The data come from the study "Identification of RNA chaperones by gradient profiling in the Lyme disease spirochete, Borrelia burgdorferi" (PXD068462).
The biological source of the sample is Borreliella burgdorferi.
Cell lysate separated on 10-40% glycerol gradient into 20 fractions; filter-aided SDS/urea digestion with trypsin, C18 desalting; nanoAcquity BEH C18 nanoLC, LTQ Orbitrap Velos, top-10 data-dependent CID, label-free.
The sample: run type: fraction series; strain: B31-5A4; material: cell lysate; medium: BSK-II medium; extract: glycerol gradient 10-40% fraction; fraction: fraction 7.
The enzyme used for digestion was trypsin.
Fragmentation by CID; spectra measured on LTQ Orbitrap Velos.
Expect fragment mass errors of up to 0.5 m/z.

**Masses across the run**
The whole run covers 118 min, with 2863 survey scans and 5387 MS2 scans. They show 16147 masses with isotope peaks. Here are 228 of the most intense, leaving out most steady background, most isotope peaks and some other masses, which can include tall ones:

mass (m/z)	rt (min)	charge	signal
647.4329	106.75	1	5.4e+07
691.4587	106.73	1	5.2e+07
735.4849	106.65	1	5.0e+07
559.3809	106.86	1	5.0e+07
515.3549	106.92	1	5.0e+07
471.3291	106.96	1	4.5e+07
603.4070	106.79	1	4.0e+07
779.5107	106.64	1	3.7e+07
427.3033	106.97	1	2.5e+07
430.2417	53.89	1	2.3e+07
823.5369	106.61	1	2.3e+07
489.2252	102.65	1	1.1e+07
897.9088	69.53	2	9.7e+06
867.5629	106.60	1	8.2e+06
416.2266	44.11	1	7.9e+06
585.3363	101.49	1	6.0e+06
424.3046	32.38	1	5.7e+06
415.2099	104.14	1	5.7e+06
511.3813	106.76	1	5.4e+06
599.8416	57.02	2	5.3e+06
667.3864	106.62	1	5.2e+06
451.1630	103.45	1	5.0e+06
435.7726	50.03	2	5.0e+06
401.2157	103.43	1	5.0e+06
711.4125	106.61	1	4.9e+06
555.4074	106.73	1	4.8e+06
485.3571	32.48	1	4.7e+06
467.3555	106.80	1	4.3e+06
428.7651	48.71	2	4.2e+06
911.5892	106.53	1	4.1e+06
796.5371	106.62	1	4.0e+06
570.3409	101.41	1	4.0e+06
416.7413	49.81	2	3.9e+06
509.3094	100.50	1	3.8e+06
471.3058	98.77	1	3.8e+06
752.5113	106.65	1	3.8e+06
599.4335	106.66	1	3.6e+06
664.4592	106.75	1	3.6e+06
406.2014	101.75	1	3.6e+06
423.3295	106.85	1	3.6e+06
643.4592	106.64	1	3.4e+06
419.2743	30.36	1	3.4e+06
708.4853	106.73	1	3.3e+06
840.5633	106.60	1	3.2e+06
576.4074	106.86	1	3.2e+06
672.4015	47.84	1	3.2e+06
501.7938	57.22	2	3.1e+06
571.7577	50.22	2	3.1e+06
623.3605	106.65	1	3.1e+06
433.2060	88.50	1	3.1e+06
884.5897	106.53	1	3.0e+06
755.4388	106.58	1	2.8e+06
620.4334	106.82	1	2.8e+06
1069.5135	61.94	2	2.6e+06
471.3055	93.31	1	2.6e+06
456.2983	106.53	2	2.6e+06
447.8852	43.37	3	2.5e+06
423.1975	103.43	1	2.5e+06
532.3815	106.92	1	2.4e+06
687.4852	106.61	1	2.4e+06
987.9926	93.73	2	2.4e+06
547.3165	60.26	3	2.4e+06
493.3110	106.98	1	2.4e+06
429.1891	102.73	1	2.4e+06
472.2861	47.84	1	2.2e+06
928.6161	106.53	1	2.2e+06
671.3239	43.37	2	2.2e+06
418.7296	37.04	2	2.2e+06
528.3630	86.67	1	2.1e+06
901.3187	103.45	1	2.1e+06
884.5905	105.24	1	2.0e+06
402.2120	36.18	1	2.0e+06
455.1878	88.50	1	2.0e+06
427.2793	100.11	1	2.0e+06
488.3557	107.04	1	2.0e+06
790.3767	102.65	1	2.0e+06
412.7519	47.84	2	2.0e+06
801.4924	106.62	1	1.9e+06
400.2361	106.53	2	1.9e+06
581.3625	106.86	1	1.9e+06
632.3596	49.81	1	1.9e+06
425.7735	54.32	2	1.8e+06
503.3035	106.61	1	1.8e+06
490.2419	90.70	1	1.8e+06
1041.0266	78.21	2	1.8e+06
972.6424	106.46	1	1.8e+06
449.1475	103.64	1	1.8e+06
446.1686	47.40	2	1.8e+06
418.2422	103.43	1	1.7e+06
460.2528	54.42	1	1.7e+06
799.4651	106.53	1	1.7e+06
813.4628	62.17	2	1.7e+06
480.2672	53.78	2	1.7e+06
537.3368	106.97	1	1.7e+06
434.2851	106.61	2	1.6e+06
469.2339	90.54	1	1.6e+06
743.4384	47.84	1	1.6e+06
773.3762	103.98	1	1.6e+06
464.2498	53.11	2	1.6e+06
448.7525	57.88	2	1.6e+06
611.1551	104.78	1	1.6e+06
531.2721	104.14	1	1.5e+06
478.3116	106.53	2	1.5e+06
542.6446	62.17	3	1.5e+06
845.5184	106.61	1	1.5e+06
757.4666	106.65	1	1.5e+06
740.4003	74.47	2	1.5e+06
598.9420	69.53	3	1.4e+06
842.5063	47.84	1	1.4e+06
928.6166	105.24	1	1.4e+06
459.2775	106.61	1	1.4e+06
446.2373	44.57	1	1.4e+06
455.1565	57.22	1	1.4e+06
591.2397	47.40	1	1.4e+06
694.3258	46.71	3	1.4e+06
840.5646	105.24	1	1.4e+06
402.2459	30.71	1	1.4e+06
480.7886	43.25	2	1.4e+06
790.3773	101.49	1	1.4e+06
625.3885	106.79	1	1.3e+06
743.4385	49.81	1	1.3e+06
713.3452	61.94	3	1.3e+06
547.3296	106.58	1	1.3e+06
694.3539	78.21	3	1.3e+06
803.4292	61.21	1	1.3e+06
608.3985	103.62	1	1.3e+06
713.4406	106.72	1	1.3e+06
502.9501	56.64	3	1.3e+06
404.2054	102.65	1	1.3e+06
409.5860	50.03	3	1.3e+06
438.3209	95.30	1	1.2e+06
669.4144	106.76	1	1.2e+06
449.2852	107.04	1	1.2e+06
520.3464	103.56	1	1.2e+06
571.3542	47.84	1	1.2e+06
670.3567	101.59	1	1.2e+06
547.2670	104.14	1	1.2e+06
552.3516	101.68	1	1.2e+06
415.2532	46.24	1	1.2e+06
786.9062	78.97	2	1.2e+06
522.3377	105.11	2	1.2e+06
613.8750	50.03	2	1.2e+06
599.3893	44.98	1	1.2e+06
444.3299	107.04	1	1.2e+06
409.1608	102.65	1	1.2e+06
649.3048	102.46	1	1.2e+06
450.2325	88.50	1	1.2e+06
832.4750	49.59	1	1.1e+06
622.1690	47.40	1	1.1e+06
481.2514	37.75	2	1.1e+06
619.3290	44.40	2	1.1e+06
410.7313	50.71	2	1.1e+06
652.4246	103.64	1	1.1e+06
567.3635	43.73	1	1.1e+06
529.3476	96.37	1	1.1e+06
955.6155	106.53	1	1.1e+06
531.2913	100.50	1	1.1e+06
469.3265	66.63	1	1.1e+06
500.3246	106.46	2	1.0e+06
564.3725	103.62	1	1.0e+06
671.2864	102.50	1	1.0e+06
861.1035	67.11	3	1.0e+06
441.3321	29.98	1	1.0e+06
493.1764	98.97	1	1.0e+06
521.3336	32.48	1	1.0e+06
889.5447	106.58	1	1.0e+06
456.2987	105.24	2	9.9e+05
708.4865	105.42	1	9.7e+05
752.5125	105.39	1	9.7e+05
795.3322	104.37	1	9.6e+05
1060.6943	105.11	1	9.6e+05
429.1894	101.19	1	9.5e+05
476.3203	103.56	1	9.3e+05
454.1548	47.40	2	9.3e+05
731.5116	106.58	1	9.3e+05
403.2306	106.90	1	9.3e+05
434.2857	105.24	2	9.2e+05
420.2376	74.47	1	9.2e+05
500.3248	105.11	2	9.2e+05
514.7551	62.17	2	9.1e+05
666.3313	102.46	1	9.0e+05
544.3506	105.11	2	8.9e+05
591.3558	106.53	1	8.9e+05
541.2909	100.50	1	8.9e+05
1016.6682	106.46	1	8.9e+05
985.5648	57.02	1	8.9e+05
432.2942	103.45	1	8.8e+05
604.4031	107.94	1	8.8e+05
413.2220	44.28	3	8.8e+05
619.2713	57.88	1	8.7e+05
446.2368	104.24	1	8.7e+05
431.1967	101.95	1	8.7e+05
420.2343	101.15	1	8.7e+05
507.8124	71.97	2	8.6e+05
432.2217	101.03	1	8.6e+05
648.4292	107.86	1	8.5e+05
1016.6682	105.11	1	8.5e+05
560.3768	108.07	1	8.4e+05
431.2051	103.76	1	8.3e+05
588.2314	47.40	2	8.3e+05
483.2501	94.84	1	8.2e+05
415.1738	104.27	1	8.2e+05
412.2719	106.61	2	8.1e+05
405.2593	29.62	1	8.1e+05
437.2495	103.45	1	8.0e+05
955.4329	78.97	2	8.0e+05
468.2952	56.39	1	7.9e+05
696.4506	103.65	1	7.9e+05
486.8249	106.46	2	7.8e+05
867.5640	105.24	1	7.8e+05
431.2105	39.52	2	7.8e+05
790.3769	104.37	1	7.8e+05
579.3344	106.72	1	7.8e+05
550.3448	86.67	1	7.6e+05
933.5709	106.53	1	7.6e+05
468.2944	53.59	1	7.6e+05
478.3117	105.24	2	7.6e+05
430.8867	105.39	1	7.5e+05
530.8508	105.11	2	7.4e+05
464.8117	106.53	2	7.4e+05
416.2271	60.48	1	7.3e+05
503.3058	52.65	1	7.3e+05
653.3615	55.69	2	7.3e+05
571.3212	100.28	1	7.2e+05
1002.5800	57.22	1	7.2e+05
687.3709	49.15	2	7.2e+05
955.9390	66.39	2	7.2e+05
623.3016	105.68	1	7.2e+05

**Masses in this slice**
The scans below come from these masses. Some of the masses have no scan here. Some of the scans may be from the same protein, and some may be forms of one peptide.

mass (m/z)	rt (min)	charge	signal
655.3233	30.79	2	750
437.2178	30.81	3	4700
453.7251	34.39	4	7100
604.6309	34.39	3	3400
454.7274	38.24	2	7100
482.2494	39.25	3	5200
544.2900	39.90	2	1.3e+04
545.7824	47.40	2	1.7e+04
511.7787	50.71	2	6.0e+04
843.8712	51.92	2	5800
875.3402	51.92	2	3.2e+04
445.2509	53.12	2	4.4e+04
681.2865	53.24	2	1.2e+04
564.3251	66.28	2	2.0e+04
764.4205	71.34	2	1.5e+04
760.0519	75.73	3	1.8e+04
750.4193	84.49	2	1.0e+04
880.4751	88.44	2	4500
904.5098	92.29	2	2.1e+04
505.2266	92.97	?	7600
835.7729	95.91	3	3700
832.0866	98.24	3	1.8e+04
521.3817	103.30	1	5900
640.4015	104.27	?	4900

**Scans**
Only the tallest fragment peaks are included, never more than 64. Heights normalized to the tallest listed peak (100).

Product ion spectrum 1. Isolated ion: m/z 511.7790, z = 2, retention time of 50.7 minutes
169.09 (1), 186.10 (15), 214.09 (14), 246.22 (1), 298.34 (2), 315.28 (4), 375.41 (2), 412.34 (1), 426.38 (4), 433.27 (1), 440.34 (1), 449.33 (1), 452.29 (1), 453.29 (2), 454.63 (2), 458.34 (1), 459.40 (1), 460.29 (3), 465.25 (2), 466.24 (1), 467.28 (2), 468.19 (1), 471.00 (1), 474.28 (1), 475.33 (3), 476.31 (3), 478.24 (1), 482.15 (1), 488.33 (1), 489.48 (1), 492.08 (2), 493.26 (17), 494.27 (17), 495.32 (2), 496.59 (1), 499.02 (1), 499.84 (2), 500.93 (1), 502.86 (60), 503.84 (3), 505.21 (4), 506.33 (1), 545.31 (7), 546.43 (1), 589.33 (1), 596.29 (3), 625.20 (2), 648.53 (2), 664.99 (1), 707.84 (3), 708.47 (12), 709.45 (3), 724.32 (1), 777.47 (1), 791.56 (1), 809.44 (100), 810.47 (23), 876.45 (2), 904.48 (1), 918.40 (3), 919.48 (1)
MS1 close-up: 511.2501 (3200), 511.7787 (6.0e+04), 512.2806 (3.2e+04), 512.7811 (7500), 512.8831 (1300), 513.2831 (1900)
Annotated peaks: 545.31 [y5]; 708.47 [y6 +Y]; 809.44 [y7 +T]; 214.09 [b2 +NV]; 315.28 [b3 +T]; 460.29 [b4-H2O]; 186.10 [a2]; 502.86 [p-H2O^2]; 546.43 [y5 isotope]; 709.45 [y6 isotope]; 810.47 [y7 isotope]
Likeliest peptide: NVTYGLEVK
Conf.: very strong
Runners-up: none found
From: Glycine betaine, L-proline ABC transporter, ATP-binding protein (BB_0146, O51171)

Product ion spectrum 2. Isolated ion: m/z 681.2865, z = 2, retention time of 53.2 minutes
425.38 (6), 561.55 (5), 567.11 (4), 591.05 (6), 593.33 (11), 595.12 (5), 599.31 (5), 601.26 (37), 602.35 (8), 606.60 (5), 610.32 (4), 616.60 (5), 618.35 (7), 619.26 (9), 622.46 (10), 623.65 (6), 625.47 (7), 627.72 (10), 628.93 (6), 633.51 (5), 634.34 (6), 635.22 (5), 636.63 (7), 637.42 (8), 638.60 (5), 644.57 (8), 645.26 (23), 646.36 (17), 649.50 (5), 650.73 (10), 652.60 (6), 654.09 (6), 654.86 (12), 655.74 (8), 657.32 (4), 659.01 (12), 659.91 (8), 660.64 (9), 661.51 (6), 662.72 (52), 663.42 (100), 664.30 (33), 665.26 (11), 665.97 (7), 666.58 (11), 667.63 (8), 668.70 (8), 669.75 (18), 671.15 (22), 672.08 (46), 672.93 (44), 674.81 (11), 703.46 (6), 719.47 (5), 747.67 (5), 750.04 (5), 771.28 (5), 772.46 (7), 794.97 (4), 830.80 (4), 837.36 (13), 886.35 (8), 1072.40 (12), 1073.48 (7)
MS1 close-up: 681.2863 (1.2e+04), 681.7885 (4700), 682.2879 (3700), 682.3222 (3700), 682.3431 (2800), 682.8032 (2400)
Annotated peaks: 425.38 [y3 +YDK]; 772.46 [y6 +FSL]; 886.35 [y7 +N]; 1072.40 [y9 +GE]; 601.26 [y10^2 +Q[Deamidated]]; 672.08 [p-H2O^2]; 1073.48 [y9 isotope]
Likeliest peptide: C[Carbamidomethyl]Q[Deamidated]GENFSLYDK
Conf.: very weak
Runners-up: C[Carbamidomethyl]QGEN[Deamidated]FSLYDK (very weak)
From: Glycine betaine, L-proline ABC transporter, ATP-binding protein (BB_0146, O51171), if the peptide is right

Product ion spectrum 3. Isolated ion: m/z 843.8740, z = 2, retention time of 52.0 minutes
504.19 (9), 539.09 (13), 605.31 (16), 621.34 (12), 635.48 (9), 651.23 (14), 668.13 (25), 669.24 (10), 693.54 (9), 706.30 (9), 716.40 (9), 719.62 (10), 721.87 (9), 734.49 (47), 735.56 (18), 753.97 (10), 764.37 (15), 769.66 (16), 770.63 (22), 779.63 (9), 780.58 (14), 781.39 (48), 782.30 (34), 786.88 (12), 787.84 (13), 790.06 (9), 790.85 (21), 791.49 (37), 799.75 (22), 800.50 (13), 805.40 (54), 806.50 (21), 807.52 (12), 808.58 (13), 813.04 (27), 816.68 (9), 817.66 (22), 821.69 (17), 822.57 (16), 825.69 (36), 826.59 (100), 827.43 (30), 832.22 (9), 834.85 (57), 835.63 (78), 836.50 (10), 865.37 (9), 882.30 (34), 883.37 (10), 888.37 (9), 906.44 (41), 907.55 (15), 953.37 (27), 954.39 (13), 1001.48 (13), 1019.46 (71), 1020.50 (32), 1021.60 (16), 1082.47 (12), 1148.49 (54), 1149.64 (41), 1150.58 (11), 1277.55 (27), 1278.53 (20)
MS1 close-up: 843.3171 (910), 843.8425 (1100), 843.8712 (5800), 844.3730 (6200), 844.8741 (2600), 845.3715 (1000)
Annotated peaks: 539.09 [y4]; 668.13 [y5 +E]; 781.39 [y6 +L]; 882.30 [y7 +T]; 953.37 [y8 +A]; 1082.47 [y9 +E]; 605.31 [b5]; 734.49 [b6 +E]; 805.40 [b7 +A]; 906.44 [b8 +T]; 1019.46 [b9 +L]; 1148.49 [b10 +E]; 1277.55 [b11 +E]; 716.40 [b6-H2O]; 888.37 [b8-H2O]; 1001.48 [b9-H2O]; 706.30 [a6]; 834.85 [p-H2O^2]; 669.24 [y5 isotope]; 735.56 [b6 isotope]; 806.50 [b7 isotope]; 883.37 [y7 isotope]; 907.55 [b8 isotope]; 954.39 [y8 isotope]; 1020.50 [b9 isotope]; 1149.64 [b10 isotope]; 1278.53 [b11 isotope]
Likeliest peptide: LAKEYEATLEEC[Carbamidomethyl]C[Carbamidomethyl]A
Conf.: very strong
Runners-up: none found
From: Albumin (ALB, P02769, Bos taurus), a common contaminant

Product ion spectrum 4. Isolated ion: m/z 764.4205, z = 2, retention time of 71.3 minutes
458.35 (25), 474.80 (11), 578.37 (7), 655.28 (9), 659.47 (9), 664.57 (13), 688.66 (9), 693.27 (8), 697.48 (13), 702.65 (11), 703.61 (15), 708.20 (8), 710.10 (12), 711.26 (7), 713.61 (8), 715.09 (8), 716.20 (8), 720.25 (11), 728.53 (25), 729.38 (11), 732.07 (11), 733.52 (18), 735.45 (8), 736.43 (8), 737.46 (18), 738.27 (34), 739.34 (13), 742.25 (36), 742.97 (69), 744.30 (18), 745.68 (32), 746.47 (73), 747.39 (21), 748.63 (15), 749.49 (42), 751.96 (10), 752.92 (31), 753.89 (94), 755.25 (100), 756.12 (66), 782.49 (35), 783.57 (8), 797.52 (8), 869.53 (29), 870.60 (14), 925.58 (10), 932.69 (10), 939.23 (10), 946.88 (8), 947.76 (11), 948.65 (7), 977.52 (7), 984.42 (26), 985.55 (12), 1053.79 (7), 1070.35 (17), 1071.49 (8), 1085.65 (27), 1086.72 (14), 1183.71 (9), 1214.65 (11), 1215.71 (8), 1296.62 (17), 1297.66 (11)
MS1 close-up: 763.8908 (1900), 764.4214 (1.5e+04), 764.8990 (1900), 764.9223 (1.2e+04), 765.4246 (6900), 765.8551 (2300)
Annotated peaks: 458.35 [y4]; 782.49 [y7 +PNI]; 869.53 [y8 +S]; 984.42 [y9 +D]; 1085.65 [y10 +T]; 1214.65 [y11 +E]; 664.57 [y12^2 +I]; 708.20 [y13^2 +S]; 659.47 [b6]; 746.47 [b7 +S]; 1070.35 [b10 +PNI]; 1183.71 [b11 +L]; 1296.62 [b12 +I]; 755.25 [p-H2O^2]; 747.39 [b7 isotope]; 783.57 [y7 isotope]; 870.60 [y8 isotope]; 985.55 [y9 isotope]; 1071.49 [b10 isotope]; 1086.72 [y10 isotope]; 1215.71 [y11 isotope]; 1297.66 [b12 isotope]
Likeliest peptide: ISIETDSPNILIGR
Conf.: very strong
Runners-up: none found
From: RNA-binding protein KhpB (khpB, O51399)

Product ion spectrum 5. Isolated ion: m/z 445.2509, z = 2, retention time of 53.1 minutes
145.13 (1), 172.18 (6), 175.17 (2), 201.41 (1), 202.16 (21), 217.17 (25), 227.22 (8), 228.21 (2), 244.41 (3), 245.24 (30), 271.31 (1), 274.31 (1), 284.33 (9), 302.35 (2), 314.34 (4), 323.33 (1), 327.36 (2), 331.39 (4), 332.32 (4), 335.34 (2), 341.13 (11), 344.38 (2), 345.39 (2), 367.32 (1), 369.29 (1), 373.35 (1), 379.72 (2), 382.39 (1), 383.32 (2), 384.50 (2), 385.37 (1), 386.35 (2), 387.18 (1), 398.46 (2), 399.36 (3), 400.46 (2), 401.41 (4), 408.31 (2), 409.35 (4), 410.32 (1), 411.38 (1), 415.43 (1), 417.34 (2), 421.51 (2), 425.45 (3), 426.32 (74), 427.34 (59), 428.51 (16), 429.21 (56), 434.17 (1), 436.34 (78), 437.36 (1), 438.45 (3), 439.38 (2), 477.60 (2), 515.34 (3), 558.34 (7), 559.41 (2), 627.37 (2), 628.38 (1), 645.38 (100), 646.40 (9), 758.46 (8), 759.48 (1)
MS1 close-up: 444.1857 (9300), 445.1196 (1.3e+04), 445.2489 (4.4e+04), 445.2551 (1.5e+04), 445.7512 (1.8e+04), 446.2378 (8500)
Annotated peaks: 331.39 [y3 +GVR]; 558.34 [y5 +IN]; 645.38 [y6 +S]; 758.46 [y7 +L]; 245.24 [b2 +ML]; 627.37 [y6-H2O]; 227.22 [b2-H2O]; 217.17 [a2]; 436.34 [p-H2O^2]; 646.40 [y6 isotope]; 759.48 [y7 isotope]
Likeliest peptide: MLSINGVR
Conf.: very strong
Runners-up: none found
From: CdsI (P70839)

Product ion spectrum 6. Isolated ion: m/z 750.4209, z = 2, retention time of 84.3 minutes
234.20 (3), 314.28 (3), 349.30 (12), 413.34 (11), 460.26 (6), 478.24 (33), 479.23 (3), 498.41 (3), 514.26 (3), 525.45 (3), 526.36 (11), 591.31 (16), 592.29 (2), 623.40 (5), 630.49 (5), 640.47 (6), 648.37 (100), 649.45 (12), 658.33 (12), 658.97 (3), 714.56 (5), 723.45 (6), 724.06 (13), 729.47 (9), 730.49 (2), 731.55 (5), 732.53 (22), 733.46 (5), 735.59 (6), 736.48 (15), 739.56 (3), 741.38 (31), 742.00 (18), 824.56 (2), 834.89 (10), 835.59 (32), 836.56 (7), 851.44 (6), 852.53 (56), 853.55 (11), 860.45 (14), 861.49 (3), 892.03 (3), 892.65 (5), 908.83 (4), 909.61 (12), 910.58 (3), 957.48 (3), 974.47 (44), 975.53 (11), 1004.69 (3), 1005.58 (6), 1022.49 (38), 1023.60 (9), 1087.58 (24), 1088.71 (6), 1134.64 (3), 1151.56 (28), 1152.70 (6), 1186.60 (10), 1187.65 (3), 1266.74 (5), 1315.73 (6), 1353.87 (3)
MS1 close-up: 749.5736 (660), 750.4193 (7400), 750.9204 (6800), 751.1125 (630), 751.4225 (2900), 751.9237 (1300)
Annotated peaks: 234.20 [y2 +SK]; 349.30 [y3 +D]; 478.24 [y4 +E]; 591.31 [y5 +L]; 648.37 [y6 +G]; 860.45 [y8 +LV]; 974.47 [y9 +N]; 1087.58 [y10 +L]; 1186.60 [y11 +V]; 1315.73 [y12 +E]; 658.33 [y12^2]; 314.28 [b3 +AIE]; 413.34 [b4 +V]; 526.36 [b5 +L]; 640.47 [b6 +N]; 852.53 [b8 +LV]; 909.61 [b9 +G]; 1022.49 [b10 +L]; 1151.56 [b11 +E]; 1266.74 [b12 +D]; 1353.87 [b13 +S]; 460.26 [y4-H2O]; 729.47 [y7-H2O]; 957.48 [y9-NH3]; 623.40 [b6-NH3]; 735.59 [b7-H2O]; 736.48 [b7-NH3]; 835.59 [b8-NH3]; 892.65 [b9-NH3]; 1004.69 [b10-H2O]; 1005.58 [b10-NH3]; 1134.64 [b11-NH3]; 498.41 [a5]; 824.56 [a8]; 741.38 [p-H2O^2]; 479.23 [y4 isotope]; 592.29 [y5 isotope]; 649.45 [y6 isotope]; 730.49 [y7-H2O isotope]; 836.56 [b8-NH3 isotope]; 853.55 [b8 isotope]; 861.49 [y8 isotope]; 910.58 [b9 isotope]; 975.53 [y9 isotope]; 1023.60 [b10 isotope]; 1088.71 [y10 isotope]; 1152.70 [b11 isotope]; 1187.65 [y11 isotope]
Likeliest peptide: AIEVLNLVGLEDSK
Conf.: very strong
Runners-up: none found
From: Glycine betaine, L-proline ABC transporter, ATP-binding protein (BB_0146, O51171)

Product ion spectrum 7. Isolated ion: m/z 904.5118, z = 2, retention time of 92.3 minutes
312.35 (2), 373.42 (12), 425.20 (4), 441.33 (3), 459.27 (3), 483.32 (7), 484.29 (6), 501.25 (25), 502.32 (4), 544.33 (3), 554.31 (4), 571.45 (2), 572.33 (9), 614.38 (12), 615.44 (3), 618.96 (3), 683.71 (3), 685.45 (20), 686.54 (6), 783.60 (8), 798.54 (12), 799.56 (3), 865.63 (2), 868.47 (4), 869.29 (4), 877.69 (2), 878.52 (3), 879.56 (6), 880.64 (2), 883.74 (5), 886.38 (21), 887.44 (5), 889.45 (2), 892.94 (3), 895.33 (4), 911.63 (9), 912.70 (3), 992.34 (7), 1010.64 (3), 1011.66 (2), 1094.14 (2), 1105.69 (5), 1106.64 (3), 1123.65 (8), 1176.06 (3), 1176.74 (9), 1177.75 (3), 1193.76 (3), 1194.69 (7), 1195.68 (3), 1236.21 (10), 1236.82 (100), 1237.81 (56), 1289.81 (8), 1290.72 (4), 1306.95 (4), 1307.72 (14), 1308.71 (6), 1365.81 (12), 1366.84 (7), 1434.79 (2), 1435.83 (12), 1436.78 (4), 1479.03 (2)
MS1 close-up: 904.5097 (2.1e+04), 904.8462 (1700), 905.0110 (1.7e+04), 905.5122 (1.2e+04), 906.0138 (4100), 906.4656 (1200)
Annotated peaks: 373.42 [y3 +PTR]; 501.25 [y4 +Q]; 614.38 [y5 +I]; 685.45 [y6 +A]; 798.54 [y7 +L]; 911.63 [y8 +L]; 1236.82 [y11 +PDI]; 618.96 [y11^2]; 1365.81 [y12 +E]; 1479.03 [y13 +L]; 783.60 [y14^2 +S]; 572.33 [b5]; 1010.64 [b9]; 1123.65 [b10 +L]; 1194.69 [b11 +A]; 1307.72 [b12 +I]; 1435.83 [b13 +Q]; 483.32 [y4-H2O]; 425.20 [b4-H2O]; 554.31 [b5-H2O]; 879.56 [b8-H2O]; 1105.69 [b10-H2O]; 1176.74 [b11-H2O]; 1289.81 [b12-H2O]; 544.33 [a5]; 502.32 [y4 isotope]; 615.44 [y5 isotope]; 686.54 [y6 isotope]; 799.56 [y7 isotope]; 880.64 [b8-H2O isotope]; 912.70 [y8 isotope]; 1011.66 [b9 isotope]; 1106.64 [b10-H2O isotope]; 1177.75 [b11-H2O isotope]; 1195.68 [b11 isotope]; 1237.81 [y11 isotope]; 1290.72 [b12-H2O isotope]; 1308.71 [b12 isotope]; 1366.84 [y12 isotope]; 1436.78 [b13 isotope]
Likeliest peptide: EISLEPDILLAIQPTR
Conf.: very strong
Runners-up: none found
From: Sugar ABC transporter, ATP-binding protein (rbsA, O51620)

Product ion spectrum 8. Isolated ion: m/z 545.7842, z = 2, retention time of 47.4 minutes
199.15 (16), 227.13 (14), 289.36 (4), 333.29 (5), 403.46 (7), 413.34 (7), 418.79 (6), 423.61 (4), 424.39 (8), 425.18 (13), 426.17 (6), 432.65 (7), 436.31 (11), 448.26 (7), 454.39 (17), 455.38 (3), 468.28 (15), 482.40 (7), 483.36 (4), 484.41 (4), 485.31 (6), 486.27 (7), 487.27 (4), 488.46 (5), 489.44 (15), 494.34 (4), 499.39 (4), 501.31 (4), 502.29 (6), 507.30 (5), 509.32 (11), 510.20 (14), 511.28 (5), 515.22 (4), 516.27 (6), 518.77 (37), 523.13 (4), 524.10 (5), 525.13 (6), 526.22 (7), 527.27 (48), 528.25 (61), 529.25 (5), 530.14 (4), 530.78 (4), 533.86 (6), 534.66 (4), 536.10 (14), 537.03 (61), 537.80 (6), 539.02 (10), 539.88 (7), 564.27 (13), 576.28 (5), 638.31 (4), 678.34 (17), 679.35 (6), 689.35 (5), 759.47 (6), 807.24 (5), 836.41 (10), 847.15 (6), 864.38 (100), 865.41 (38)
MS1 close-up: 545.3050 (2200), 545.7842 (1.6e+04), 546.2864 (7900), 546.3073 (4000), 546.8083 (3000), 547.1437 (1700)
Annotated peaks: 436.31 [y3 +FNR]; 507.30 [y4 +A]; 564.27 [y5 +G]; 678.34 [y6 +N]; 864.38 [y8 +GE]; 489.44 [y9^2 +I]; 227.13 [b2 +LI]; 413.34 [b4 +GE]; 527.27 [b5 +N]; 509.32 [b5-H2O]; 510.20 [b5-NH3]; 638.31 [b7-NH3]; 199.15 [a2]; 537.03 [p-H2O^2]; 511.28 [b5-NH3 isotope]; 679.35 [y6 isotope]; 865.41 [y8 isotope]
Likeliest peptide: LIGENGAFNR
Conf.: very strong
Runners-up: none found
From: RNA-binding protein KhpB (khpB, O51399)

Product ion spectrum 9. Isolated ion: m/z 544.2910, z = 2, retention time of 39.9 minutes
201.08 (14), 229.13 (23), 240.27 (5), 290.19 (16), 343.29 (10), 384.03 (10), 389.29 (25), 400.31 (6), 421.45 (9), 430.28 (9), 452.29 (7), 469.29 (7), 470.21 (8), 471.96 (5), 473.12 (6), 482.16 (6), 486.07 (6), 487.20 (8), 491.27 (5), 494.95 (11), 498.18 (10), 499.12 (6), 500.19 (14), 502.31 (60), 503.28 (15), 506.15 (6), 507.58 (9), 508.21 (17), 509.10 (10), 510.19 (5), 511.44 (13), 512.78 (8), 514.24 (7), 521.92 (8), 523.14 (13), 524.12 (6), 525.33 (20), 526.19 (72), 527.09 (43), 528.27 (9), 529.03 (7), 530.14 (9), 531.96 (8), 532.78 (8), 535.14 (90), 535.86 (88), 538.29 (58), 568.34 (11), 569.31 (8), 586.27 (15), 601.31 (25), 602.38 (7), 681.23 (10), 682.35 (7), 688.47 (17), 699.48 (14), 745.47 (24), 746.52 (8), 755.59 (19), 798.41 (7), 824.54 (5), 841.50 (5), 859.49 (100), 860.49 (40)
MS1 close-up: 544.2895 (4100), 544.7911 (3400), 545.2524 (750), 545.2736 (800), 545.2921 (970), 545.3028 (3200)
Annotated peaks: 290.19 [y2 +DR]; 389.29 [y3 +V]; 502.31 [y4 +I]; 601.31 [y5 +V]; 688.47 [y6 +S]; 745.47 [y7 +G]; 859.49 [y8 +N]; 430.28 [y8^2]; 494.95 [y9^2 +E]; 229.13 [b2 +VE]; 343.29 [b3 +N]; 400.31 [b4 +G]; 487.20 [b5 +S]; 586.27 [b6 +V]; 699.48 [b7 +I]; 798.41 [b8 +V]; 841.50 [y8-H2O]; 469.29 [b5-H2O]; 470.21 [b5-NH3]; 568.34 [b6-H2O]; 201.08 [a2]; 535.14 [p-H2O^2]; 503.28 [y4 isotope]; 602.38 [y5 isotope]; 746.52 [y7 isotope]; 860.49 [y8 isotope]
Likeliest peptide: VENGSVIVDR
Conf.: very strong
Runners-up: none found
From: Large ribosomal subunit protein uL6 (rplF, O51446)

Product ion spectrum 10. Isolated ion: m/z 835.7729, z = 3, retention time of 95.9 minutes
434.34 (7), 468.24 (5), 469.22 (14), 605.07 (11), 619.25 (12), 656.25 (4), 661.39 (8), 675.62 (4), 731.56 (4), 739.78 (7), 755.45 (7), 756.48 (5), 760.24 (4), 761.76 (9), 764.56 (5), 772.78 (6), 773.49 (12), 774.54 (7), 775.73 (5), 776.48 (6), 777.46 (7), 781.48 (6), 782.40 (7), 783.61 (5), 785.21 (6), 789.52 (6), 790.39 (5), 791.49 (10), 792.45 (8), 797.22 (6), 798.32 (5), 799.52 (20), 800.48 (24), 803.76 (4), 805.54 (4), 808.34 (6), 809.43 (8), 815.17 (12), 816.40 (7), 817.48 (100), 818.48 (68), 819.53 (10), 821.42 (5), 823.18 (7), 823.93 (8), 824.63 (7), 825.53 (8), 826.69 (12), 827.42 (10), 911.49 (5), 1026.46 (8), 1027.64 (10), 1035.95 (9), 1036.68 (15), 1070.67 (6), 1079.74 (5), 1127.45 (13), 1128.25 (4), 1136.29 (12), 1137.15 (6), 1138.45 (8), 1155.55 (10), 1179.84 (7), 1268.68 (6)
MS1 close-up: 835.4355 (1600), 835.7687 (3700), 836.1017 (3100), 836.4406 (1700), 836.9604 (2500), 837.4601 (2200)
Annotated peaks: 434.34 [y4]; 661.39 [y6 +NL]; 911.49 [y8 +SY]; 1026.46 [y9 +D]; 1155.55 [y10 +E]; 1268.68 [y11 +L]; 619.25 [b10^2]; 1035.95 [b17^2]; 1079.74 [b18^2 +S]; 1136.29 [b19^2 +I]; 1127.45 [b19-H2O^2 or b19-NH3^2]
Likeliest peptide: LYSLKEFQNILEDSYNLSISK with an M+1 precursor
Conf.: very strong
Runners-up: none found
From: CdsI (P70839)

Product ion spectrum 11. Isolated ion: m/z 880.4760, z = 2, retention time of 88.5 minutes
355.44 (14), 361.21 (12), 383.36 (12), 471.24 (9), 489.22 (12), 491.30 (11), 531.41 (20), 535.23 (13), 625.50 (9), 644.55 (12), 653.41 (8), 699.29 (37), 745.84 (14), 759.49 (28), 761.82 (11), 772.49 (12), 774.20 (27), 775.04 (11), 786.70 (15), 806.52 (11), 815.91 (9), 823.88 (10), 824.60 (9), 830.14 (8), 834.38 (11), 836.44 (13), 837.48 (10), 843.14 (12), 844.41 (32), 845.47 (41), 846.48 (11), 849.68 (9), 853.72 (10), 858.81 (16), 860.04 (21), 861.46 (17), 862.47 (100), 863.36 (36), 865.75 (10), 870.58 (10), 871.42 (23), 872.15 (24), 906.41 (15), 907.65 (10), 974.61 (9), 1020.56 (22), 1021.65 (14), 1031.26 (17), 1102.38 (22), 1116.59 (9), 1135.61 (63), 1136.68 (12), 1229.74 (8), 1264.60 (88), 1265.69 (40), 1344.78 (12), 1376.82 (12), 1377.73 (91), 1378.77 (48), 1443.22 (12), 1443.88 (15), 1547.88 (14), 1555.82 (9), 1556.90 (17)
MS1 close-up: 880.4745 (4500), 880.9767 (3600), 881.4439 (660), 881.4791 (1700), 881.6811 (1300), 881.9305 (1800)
Annotated peaks: 531.41 [y5]; 644.55 [y6 +I]; 759.49 [y7 +D]; 906.41 [y8 +F]; 1020.56 [y9 +N]; 1135.61 [y10 +D]; 1264.60 [y11 +E]; 1377.73 [y12 +L]; 745.84 [y13^2 +I]; 1547.88 [y14 +G]; 383.36 [b4]; 625.50 [b6 +LE]; 1116.59 [b10]; 1229.74 [b11 +I]; 1344.78 [b12 +D]; 1443.88 [b13 +V]; 1556.90 [b14 +I]; 836.44 [b8-H2O]; 871.42 [p-H2O^2]; 1021.65 [y9 isotope]; 1136.68 [y10 isotope]; 1265.69 [y11 isotope]; 1378.77 [y12 isotope]
Likeliest peptide: IVGILEDNFDIDVIGK
Conf.: very strong
Runners-up: none found
From: Sugar ABC transporter, ATP-binding protein (rbsA, O51620)

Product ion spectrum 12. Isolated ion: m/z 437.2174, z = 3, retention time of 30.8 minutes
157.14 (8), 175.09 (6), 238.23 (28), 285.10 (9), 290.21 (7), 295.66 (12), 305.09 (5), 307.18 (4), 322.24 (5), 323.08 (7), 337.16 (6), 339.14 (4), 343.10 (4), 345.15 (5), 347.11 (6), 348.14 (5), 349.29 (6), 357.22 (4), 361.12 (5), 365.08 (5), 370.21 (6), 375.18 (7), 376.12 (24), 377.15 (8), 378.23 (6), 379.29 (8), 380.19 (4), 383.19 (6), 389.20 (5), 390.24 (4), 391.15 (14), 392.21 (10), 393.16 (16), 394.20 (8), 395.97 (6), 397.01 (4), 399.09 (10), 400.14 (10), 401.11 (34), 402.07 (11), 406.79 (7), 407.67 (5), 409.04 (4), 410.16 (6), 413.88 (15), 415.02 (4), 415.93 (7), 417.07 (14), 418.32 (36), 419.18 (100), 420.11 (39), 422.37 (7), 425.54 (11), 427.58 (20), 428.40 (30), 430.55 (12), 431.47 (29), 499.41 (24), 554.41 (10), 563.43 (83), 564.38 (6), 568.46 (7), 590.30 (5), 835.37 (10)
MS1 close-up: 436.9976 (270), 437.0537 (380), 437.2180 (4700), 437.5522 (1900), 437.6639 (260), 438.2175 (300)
Annotated peaks: 175.09 [y1 +R]; 290.21 [y2 +D]; 418.32 [y3 +K]; 238.23 [y4^2 +G]; 590.30 [y5 +D]; 295.66 [y5^2]; 499.41 [y8^2 +DYE]; 563.43 [y9^2 +K]; 376.12 [y9^3]; 413.88 [y10^3 +I]; 428.40 [b4]; 835.37 [b7 +YED]; 568.46 [b10^2 +GKD]; 379.29 [b10^3]; 554.41 [y9-H2O^2]; 431.47 [p-H2O^3]
Likeliest peptide: AIKDYEDGKDR
Conf.: very strong
Runners-up: none found
From: Glycine betaine, L-proline ABC transporter, ATP-binding protein (BB_0146, O51171)

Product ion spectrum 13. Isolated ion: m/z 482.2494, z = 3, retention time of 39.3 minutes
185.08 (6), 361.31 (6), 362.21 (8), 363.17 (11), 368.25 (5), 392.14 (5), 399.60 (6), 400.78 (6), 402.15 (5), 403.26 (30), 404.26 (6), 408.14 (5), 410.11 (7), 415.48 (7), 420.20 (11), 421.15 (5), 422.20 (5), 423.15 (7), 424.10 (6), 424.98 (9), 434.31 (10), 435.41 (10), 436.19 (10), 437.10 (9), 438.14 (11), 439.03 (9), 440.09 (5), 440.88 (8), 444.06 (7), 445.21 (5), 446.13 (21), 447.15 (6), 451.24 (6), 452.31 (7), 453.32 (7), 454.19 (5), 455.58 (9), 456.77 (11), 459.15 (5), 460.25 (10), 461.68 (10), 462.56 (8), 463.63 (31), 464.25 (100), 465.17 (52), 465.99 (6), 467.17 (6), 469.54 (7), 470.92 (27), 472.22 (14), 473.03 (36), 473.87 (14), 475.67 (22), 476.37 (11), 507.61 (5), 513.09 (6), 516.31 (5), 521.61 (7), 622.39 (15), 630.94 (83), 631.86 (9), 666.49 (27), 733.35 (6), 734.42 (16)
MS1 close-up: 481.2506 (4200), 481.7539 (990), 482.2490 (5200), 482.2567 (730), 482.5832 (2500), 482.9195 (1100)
Annotated peaks: 403.26 [y3 +NRN]; 516.31 [y4 +I]; 630.94 [y10^2]; 666.49 [y11^2 +A]; 185.08 [b2 +IA]; 473.03 [b4 +C[Carbamidomethyl]K]; 476.37 [p-H2O^3]; 404.26 [y3 isotope]; 473.87 [b4 isotope]
Likeliest peptide: IAC[Carbamidomethyl]KNLN[Deamidated]NINRN
Conf.: weak
Runners-up: IAC[Carbamidomethyl]KN[Deamidated]LNNINRN (weak)
From: Fructose-bisphosphate aldolase (fba, O51401)

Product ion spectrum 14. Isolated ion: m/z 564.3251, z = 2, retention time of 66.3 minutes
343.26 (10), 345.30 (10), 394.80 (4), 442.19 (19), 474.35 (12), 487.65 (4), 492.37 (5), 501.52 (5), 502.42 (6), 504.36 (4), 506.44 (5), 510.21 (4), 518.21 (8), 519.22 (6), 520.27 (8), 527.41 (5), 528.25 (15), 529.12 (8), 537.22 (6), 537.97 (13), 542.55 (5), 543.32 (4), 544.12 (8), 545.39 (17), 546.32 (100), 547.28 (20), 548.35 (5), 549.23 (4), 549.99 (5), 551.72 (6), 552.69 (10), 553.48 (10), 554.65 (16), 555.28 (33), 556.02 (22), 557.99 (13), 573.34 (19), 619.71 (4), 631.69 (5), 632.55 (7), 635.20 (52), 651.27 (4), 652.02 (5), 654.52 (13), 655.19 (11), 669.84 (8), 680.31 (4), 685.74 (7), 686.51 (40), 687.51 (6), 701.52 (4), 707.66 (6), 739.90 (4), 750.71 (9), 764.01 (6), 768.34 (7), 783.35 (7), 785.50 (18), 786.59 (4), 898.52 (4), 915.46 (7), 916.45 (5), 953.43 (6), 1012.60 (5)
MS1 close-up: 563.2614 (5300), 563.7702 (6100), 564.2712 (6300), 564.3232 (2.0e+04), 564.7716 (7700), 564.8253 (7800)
Annotated peaks: 345.30 [y3 +GIR]; 474.35 [y4 +E]; 573.34 [y5 +V]; 686.51 [y6 +I]; 785.50 [y7 +V]; 898.52 [y8 +L]; 1012.60 [y9 +N]; 343.26 [b3 +DNL]; 442.19 [b4 +V]; 654.52 [b6 +IV]; 783.35 [b7 +E]; 687.51 [y6 isotope]; 786.59 [y7 isotope]
Likeliest peptide: DNLVIVEGIR
Conf.: very strong
Runners-up: none found
From: Large ribosomal subunit protein uL6 (rplF, O51446)

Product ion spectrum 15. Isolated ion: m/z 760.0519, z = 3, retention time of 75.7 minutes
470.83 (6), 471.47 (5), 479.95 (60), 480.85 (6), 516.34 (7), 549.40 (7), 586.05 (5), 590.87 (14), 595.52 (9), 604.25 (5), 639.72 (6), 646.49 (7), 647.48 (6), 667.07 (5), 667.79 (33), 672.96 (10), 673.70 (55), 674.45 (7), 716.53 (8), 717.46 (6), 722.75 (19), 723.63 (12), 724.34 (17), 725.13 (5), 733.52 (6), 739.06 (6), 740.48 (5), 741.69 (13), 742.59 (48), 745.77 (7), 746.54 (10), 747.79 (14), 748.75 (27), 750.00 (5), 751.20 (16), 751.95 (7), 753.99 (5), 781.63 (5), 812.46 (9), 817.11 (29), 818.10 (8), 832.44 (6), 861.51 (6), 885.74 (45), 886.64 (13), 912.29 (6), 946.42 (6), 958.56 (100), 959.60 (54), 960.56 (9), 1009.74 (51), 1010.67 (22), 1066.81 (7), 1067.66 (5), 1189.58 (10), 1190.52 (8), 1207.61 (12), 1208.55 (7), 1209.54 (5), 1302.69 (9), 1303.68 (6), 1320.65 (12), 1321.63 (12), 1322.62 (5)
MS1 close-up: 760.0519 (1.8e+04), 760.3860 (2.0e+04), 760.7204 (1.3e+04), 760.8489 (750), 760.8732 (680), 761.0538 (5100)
Annotated peaks: -
Likeliest peptide: not identified

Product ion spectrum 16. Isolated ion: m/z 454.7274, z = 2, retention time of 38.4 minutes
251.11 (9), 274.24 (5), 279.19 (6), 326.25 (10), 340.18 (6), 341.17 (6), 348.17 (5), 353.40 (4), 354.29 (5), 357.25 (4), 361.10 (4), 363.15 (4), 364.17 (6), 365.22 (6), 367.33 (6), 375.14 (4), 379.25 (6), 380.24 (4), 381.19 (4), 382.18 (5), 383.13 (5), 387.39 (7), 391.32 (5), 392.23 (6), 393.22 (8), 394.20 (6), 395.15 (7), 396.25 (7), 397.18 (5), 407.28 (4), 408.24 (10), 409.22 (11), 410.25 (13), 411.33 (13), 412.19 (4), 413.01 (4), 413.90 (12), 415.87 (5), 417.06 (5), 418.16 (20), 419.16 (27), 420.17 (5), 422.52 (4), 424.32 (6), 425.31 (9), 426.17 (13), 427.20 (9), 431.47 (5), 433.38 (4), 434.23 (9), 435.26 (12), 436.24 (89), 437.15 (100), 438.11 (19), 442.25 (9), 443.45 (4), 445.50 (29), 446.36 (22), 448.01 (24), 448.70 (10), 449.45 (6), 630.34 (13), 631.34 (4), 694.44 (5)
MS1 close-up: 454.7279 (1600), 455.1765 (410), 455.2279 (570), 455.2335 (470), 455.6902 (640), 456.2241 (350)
Annotated peaks: 387.39 [y3 +VIR]; 630.34 [y5 +NE]; 279.19 [b2 +YD]; 393.22 [b3 +N]; 375.14 [b3-H2O]; 251.11 [a2]; 365.22 [a3]; 631.34 [y5 isotope]
Likeliest peptide: YDNEVIR
Conf.: moderate
Runners-up: none found
From: Large ribosomal subunit protein uL6 (rplF, O51446), if the peptide is right

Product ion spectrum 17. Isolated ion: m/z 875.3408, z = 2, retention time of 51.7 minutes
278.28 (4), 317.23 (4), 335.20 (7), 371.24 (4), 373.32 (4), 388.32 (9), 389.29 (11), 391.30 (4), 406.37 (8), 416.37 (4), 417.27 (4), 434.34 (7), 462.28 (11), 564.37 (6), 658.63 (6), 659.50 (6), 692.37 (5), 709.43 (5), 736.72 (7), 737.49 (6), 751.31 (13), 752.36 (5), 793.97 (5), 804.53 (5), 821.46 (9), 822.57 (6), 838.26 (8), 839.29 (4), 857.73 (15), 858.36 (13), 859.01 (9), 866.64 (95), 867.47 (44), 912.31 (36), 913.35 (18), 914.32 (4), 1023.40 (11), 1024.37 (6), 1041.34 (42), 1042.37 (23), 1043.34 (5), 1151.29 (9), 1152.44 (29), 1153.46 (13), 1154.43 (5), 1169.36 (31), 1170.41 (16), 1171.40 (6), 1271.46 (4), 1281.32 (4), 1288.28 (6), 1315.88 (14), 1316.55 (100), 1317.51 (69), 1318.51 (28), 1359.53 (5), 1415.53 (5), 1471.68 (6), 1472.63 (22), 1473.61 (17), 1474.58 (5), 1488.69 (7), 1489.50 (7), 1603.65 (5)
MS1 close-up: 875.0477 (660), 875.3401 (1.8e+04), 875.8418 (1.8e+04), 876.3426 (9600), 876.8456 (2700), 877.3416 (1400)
Annotated peaks: -
Likeliest peptide: not identified

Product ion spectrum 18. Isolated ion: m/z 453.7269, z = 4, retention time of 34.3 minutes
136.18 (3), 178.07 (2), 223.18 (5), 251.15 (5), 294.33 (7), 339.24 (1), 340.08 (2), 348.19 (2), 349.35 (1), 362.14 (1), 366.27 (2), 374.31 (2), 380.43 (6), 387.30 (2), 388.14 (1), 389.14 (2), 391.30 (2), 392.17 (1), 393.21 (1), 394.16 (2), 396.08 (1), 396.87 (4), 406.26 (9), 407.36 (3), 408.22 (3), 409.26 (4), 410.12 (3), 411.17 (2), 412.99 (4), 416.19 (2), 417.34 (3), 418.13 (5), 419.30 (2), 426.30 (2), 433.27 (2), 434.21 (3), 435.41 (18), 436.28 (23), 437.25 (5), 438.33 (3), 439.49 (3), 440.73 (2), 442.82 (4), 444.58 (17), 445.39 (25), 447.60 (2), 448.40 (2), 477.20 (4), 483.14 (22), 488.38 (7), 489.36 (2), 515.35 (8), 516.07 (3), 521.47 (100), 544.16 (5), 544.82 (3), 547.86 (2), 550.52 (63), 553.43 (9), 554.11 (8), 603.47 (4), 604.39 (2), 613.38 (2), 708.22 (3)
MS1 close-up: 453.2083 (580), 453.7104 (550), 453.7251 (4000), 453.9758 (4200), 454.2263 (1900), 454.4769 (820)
Annotated peaks: 444.58 [y8^2]; 488.38 [y9^2 +S]; 603.47 [y11^2 +TE]; 483.14 [y13^3 +IK]; 521.47 [y14^3 +D]; 550.52 [y15^3 +S]; 251.15 [b2 +YS]; 366.27 [b3 +D]; 708.22 [b6 +IKT]; 223.18 [a2]
Likeliest peptide: YSDIKTESEGDGNIKR
Conf.: strong
Runners-up: none found
From: RNA-binding protein KhpB (khpB, O51399)

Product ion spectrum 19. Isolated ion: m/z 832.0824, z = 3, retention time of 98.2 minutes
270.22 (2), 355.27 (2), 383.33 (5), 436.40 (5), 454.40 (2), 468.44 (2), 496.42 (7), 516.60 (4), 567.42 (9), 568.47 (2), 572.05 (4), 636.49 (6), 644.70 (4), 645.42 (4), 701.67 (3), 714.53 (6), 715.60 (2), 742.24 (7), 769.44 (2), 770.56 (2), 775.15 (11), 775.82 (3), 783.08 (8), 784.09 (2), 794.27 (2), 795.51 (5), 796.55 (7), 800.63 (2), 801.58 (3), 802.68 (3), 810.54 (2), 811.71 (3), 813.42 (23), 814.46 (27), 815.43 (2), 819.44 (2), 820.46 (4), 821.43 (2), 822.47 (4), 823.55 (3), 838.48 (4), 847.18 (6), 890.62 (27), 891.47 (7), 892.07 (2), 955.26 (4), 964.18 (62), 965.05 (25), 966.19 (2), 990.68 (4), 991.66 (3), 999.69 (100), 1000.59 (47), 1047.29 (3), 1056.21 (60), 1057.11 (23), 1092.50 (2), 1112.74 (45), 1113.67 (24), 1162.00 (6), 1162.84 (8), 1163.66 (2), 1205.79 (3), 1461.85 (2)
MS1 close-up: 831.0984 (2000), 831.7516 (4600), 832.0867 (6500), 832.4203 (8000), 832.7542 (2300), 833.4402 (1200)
Annotated peaks: 436.40 [y7^2]; 701.67 [y11^2]; 783.08 [y12^2 +Y]; 847.18 [y13^2 +Q]; 890.62 [y14^2 +S]; 964.18 [y15^2 +F]; 999.69 [y16^2 +A]; 1112.74 [y18^2 +LI]; 775.15 [y19^3 +V]; 270.22 [b3 +GLV]; 496.42 [b5 +LI]; 567.42 [b6 +A]; 714.53 [b7 +F]; 801.58 [b8 +S]; 1205.79 [b11 +QYL]; 1056.21 [y17^2 or b18^2]; 568.47 [b6 isotope]; 715.60 [b7 isotope]
Likeliest peptide: GLVLIAFSQYLQQ[Deamidated]C[Carbamidomethyl]PFDEHVK with an M+1 precursor
Conf.: moderate
Runners-up: GLVLIAFSQYLQ[Deamidated]Q[Deamidated]C[Carbamidomethyl]PFDEHVK (very weak)
From: Albumin (ALB, P02769, Bos taurus), a common contaminant, if the peptide is right

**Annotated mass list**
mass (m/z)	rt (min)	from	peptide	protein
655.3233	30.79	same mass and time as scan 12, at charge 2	AIKDYEDGKDR	Glycine betaine, L-proline ABC transporter, ATP-binding protein (O51171)
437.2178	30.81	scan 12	AIKDYEDGKDR	Glycine betaine, L-proline ABC transporter, ATP-binding protein (O51171)
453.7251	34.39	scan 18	YSDIKTESEGDGNIKR	khpB
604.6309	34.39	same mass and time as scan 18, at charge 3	YSDIKTESEGDGNIKR	khpB
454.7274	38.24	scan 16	YDNEVIR (uncertain)	rplF, if the peptide is right
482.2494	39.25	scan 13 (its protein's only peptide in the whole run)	IAC[Carbamidomethyl]KNLN[Deamidated]NINRN (site uncertain)	fba (rests on one peptide)
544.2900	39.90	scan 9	VENGSVIVDR	rplF
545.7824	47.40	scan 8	LIGENGAFNR	khpB
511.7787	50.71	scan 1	NVTYGLEVK	Glycine betaine, L-proline ABC transporter, ATP-binding protein (O51171)
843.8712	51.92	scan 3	LAKEYEATLEEC[Carbamidomethyl]C[Carbamidomethyl]A	ALB of Bos taurus, a contaminant
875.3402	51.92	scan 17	no label	-
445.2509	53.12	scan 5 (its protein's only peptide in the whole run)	MLSINGVR	CdsI (P70839) (rests on one peptide)
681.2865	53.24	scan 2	C[Carbamidomethyl]Q[Deamidated]GENFSLYDK (only a guess)	Glycine betaine, L-proline ABC transporter, ATP-binding protein (O51171), if the peptide is right
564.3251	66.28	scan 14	DNLVIVEGIR	rplF
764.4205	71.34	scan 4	ISIETDSPNILIGR	khpB
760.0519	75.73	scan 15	no label	-
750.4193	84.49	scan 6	AIEVLNLVGLEDSK	Glycine betaine, L-proline ABC transporter, ATP-binding protein (O51171)
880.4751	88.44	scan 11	IVGILEDNFDIDVIGK	rbsA
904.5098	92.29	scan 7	EISLEPDILLAIQPTR	rbsA
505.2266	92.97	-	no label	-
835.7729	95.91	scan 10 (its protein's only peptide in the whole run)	LYSLKEFQNILEDSYNLSISK with an M+1 precursor	CdsI (P70839) (rests on one peptide)
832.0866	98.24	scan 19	GLVLIAFSQYLQQ[Deamidated]C[Carbamidomethyl]PFDEHVK with an M+1 precursor (uncertain)	ALB of Bos taurus, a contaminant, if the peptide is right
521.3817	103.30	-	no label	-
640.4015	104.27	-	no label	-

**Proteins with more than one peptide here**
- Scans 1, 6 and 12: 3 peptides of Glycine betaine, L-proline ABC transporter, ATP-binding protein (BB_0146, O51171). These scans cover residues 27-37, 132-140 and 151-164 of its 372 residues. Scan 2 may belong here too.
- Scans 4, 8 and 18: 3 peptides of RNA-binding protein KhpB (khpB, O51399). These scans cover residues 104-117, 136-145 and 199-214 of its 242 residues.
- Scans 5 and 10: 2 peptides of CdsI (P70839). These scans cover residues 1-29 of its 108 residues.
- Scans 7 and 11: 2 peptides of Sugar ABC transporter, ATP-binding protein (rbsA, O51620). These scans cover residues 451-466 and 515-530 of its 536 residues.
- Scans 9 and 14: 2 peptides of Large ribosomal subunit protein uL6 (rplF, O51446). These scans cover residues 21-30 and 45-54 of its 180 residues. Scan 16 may belong here too.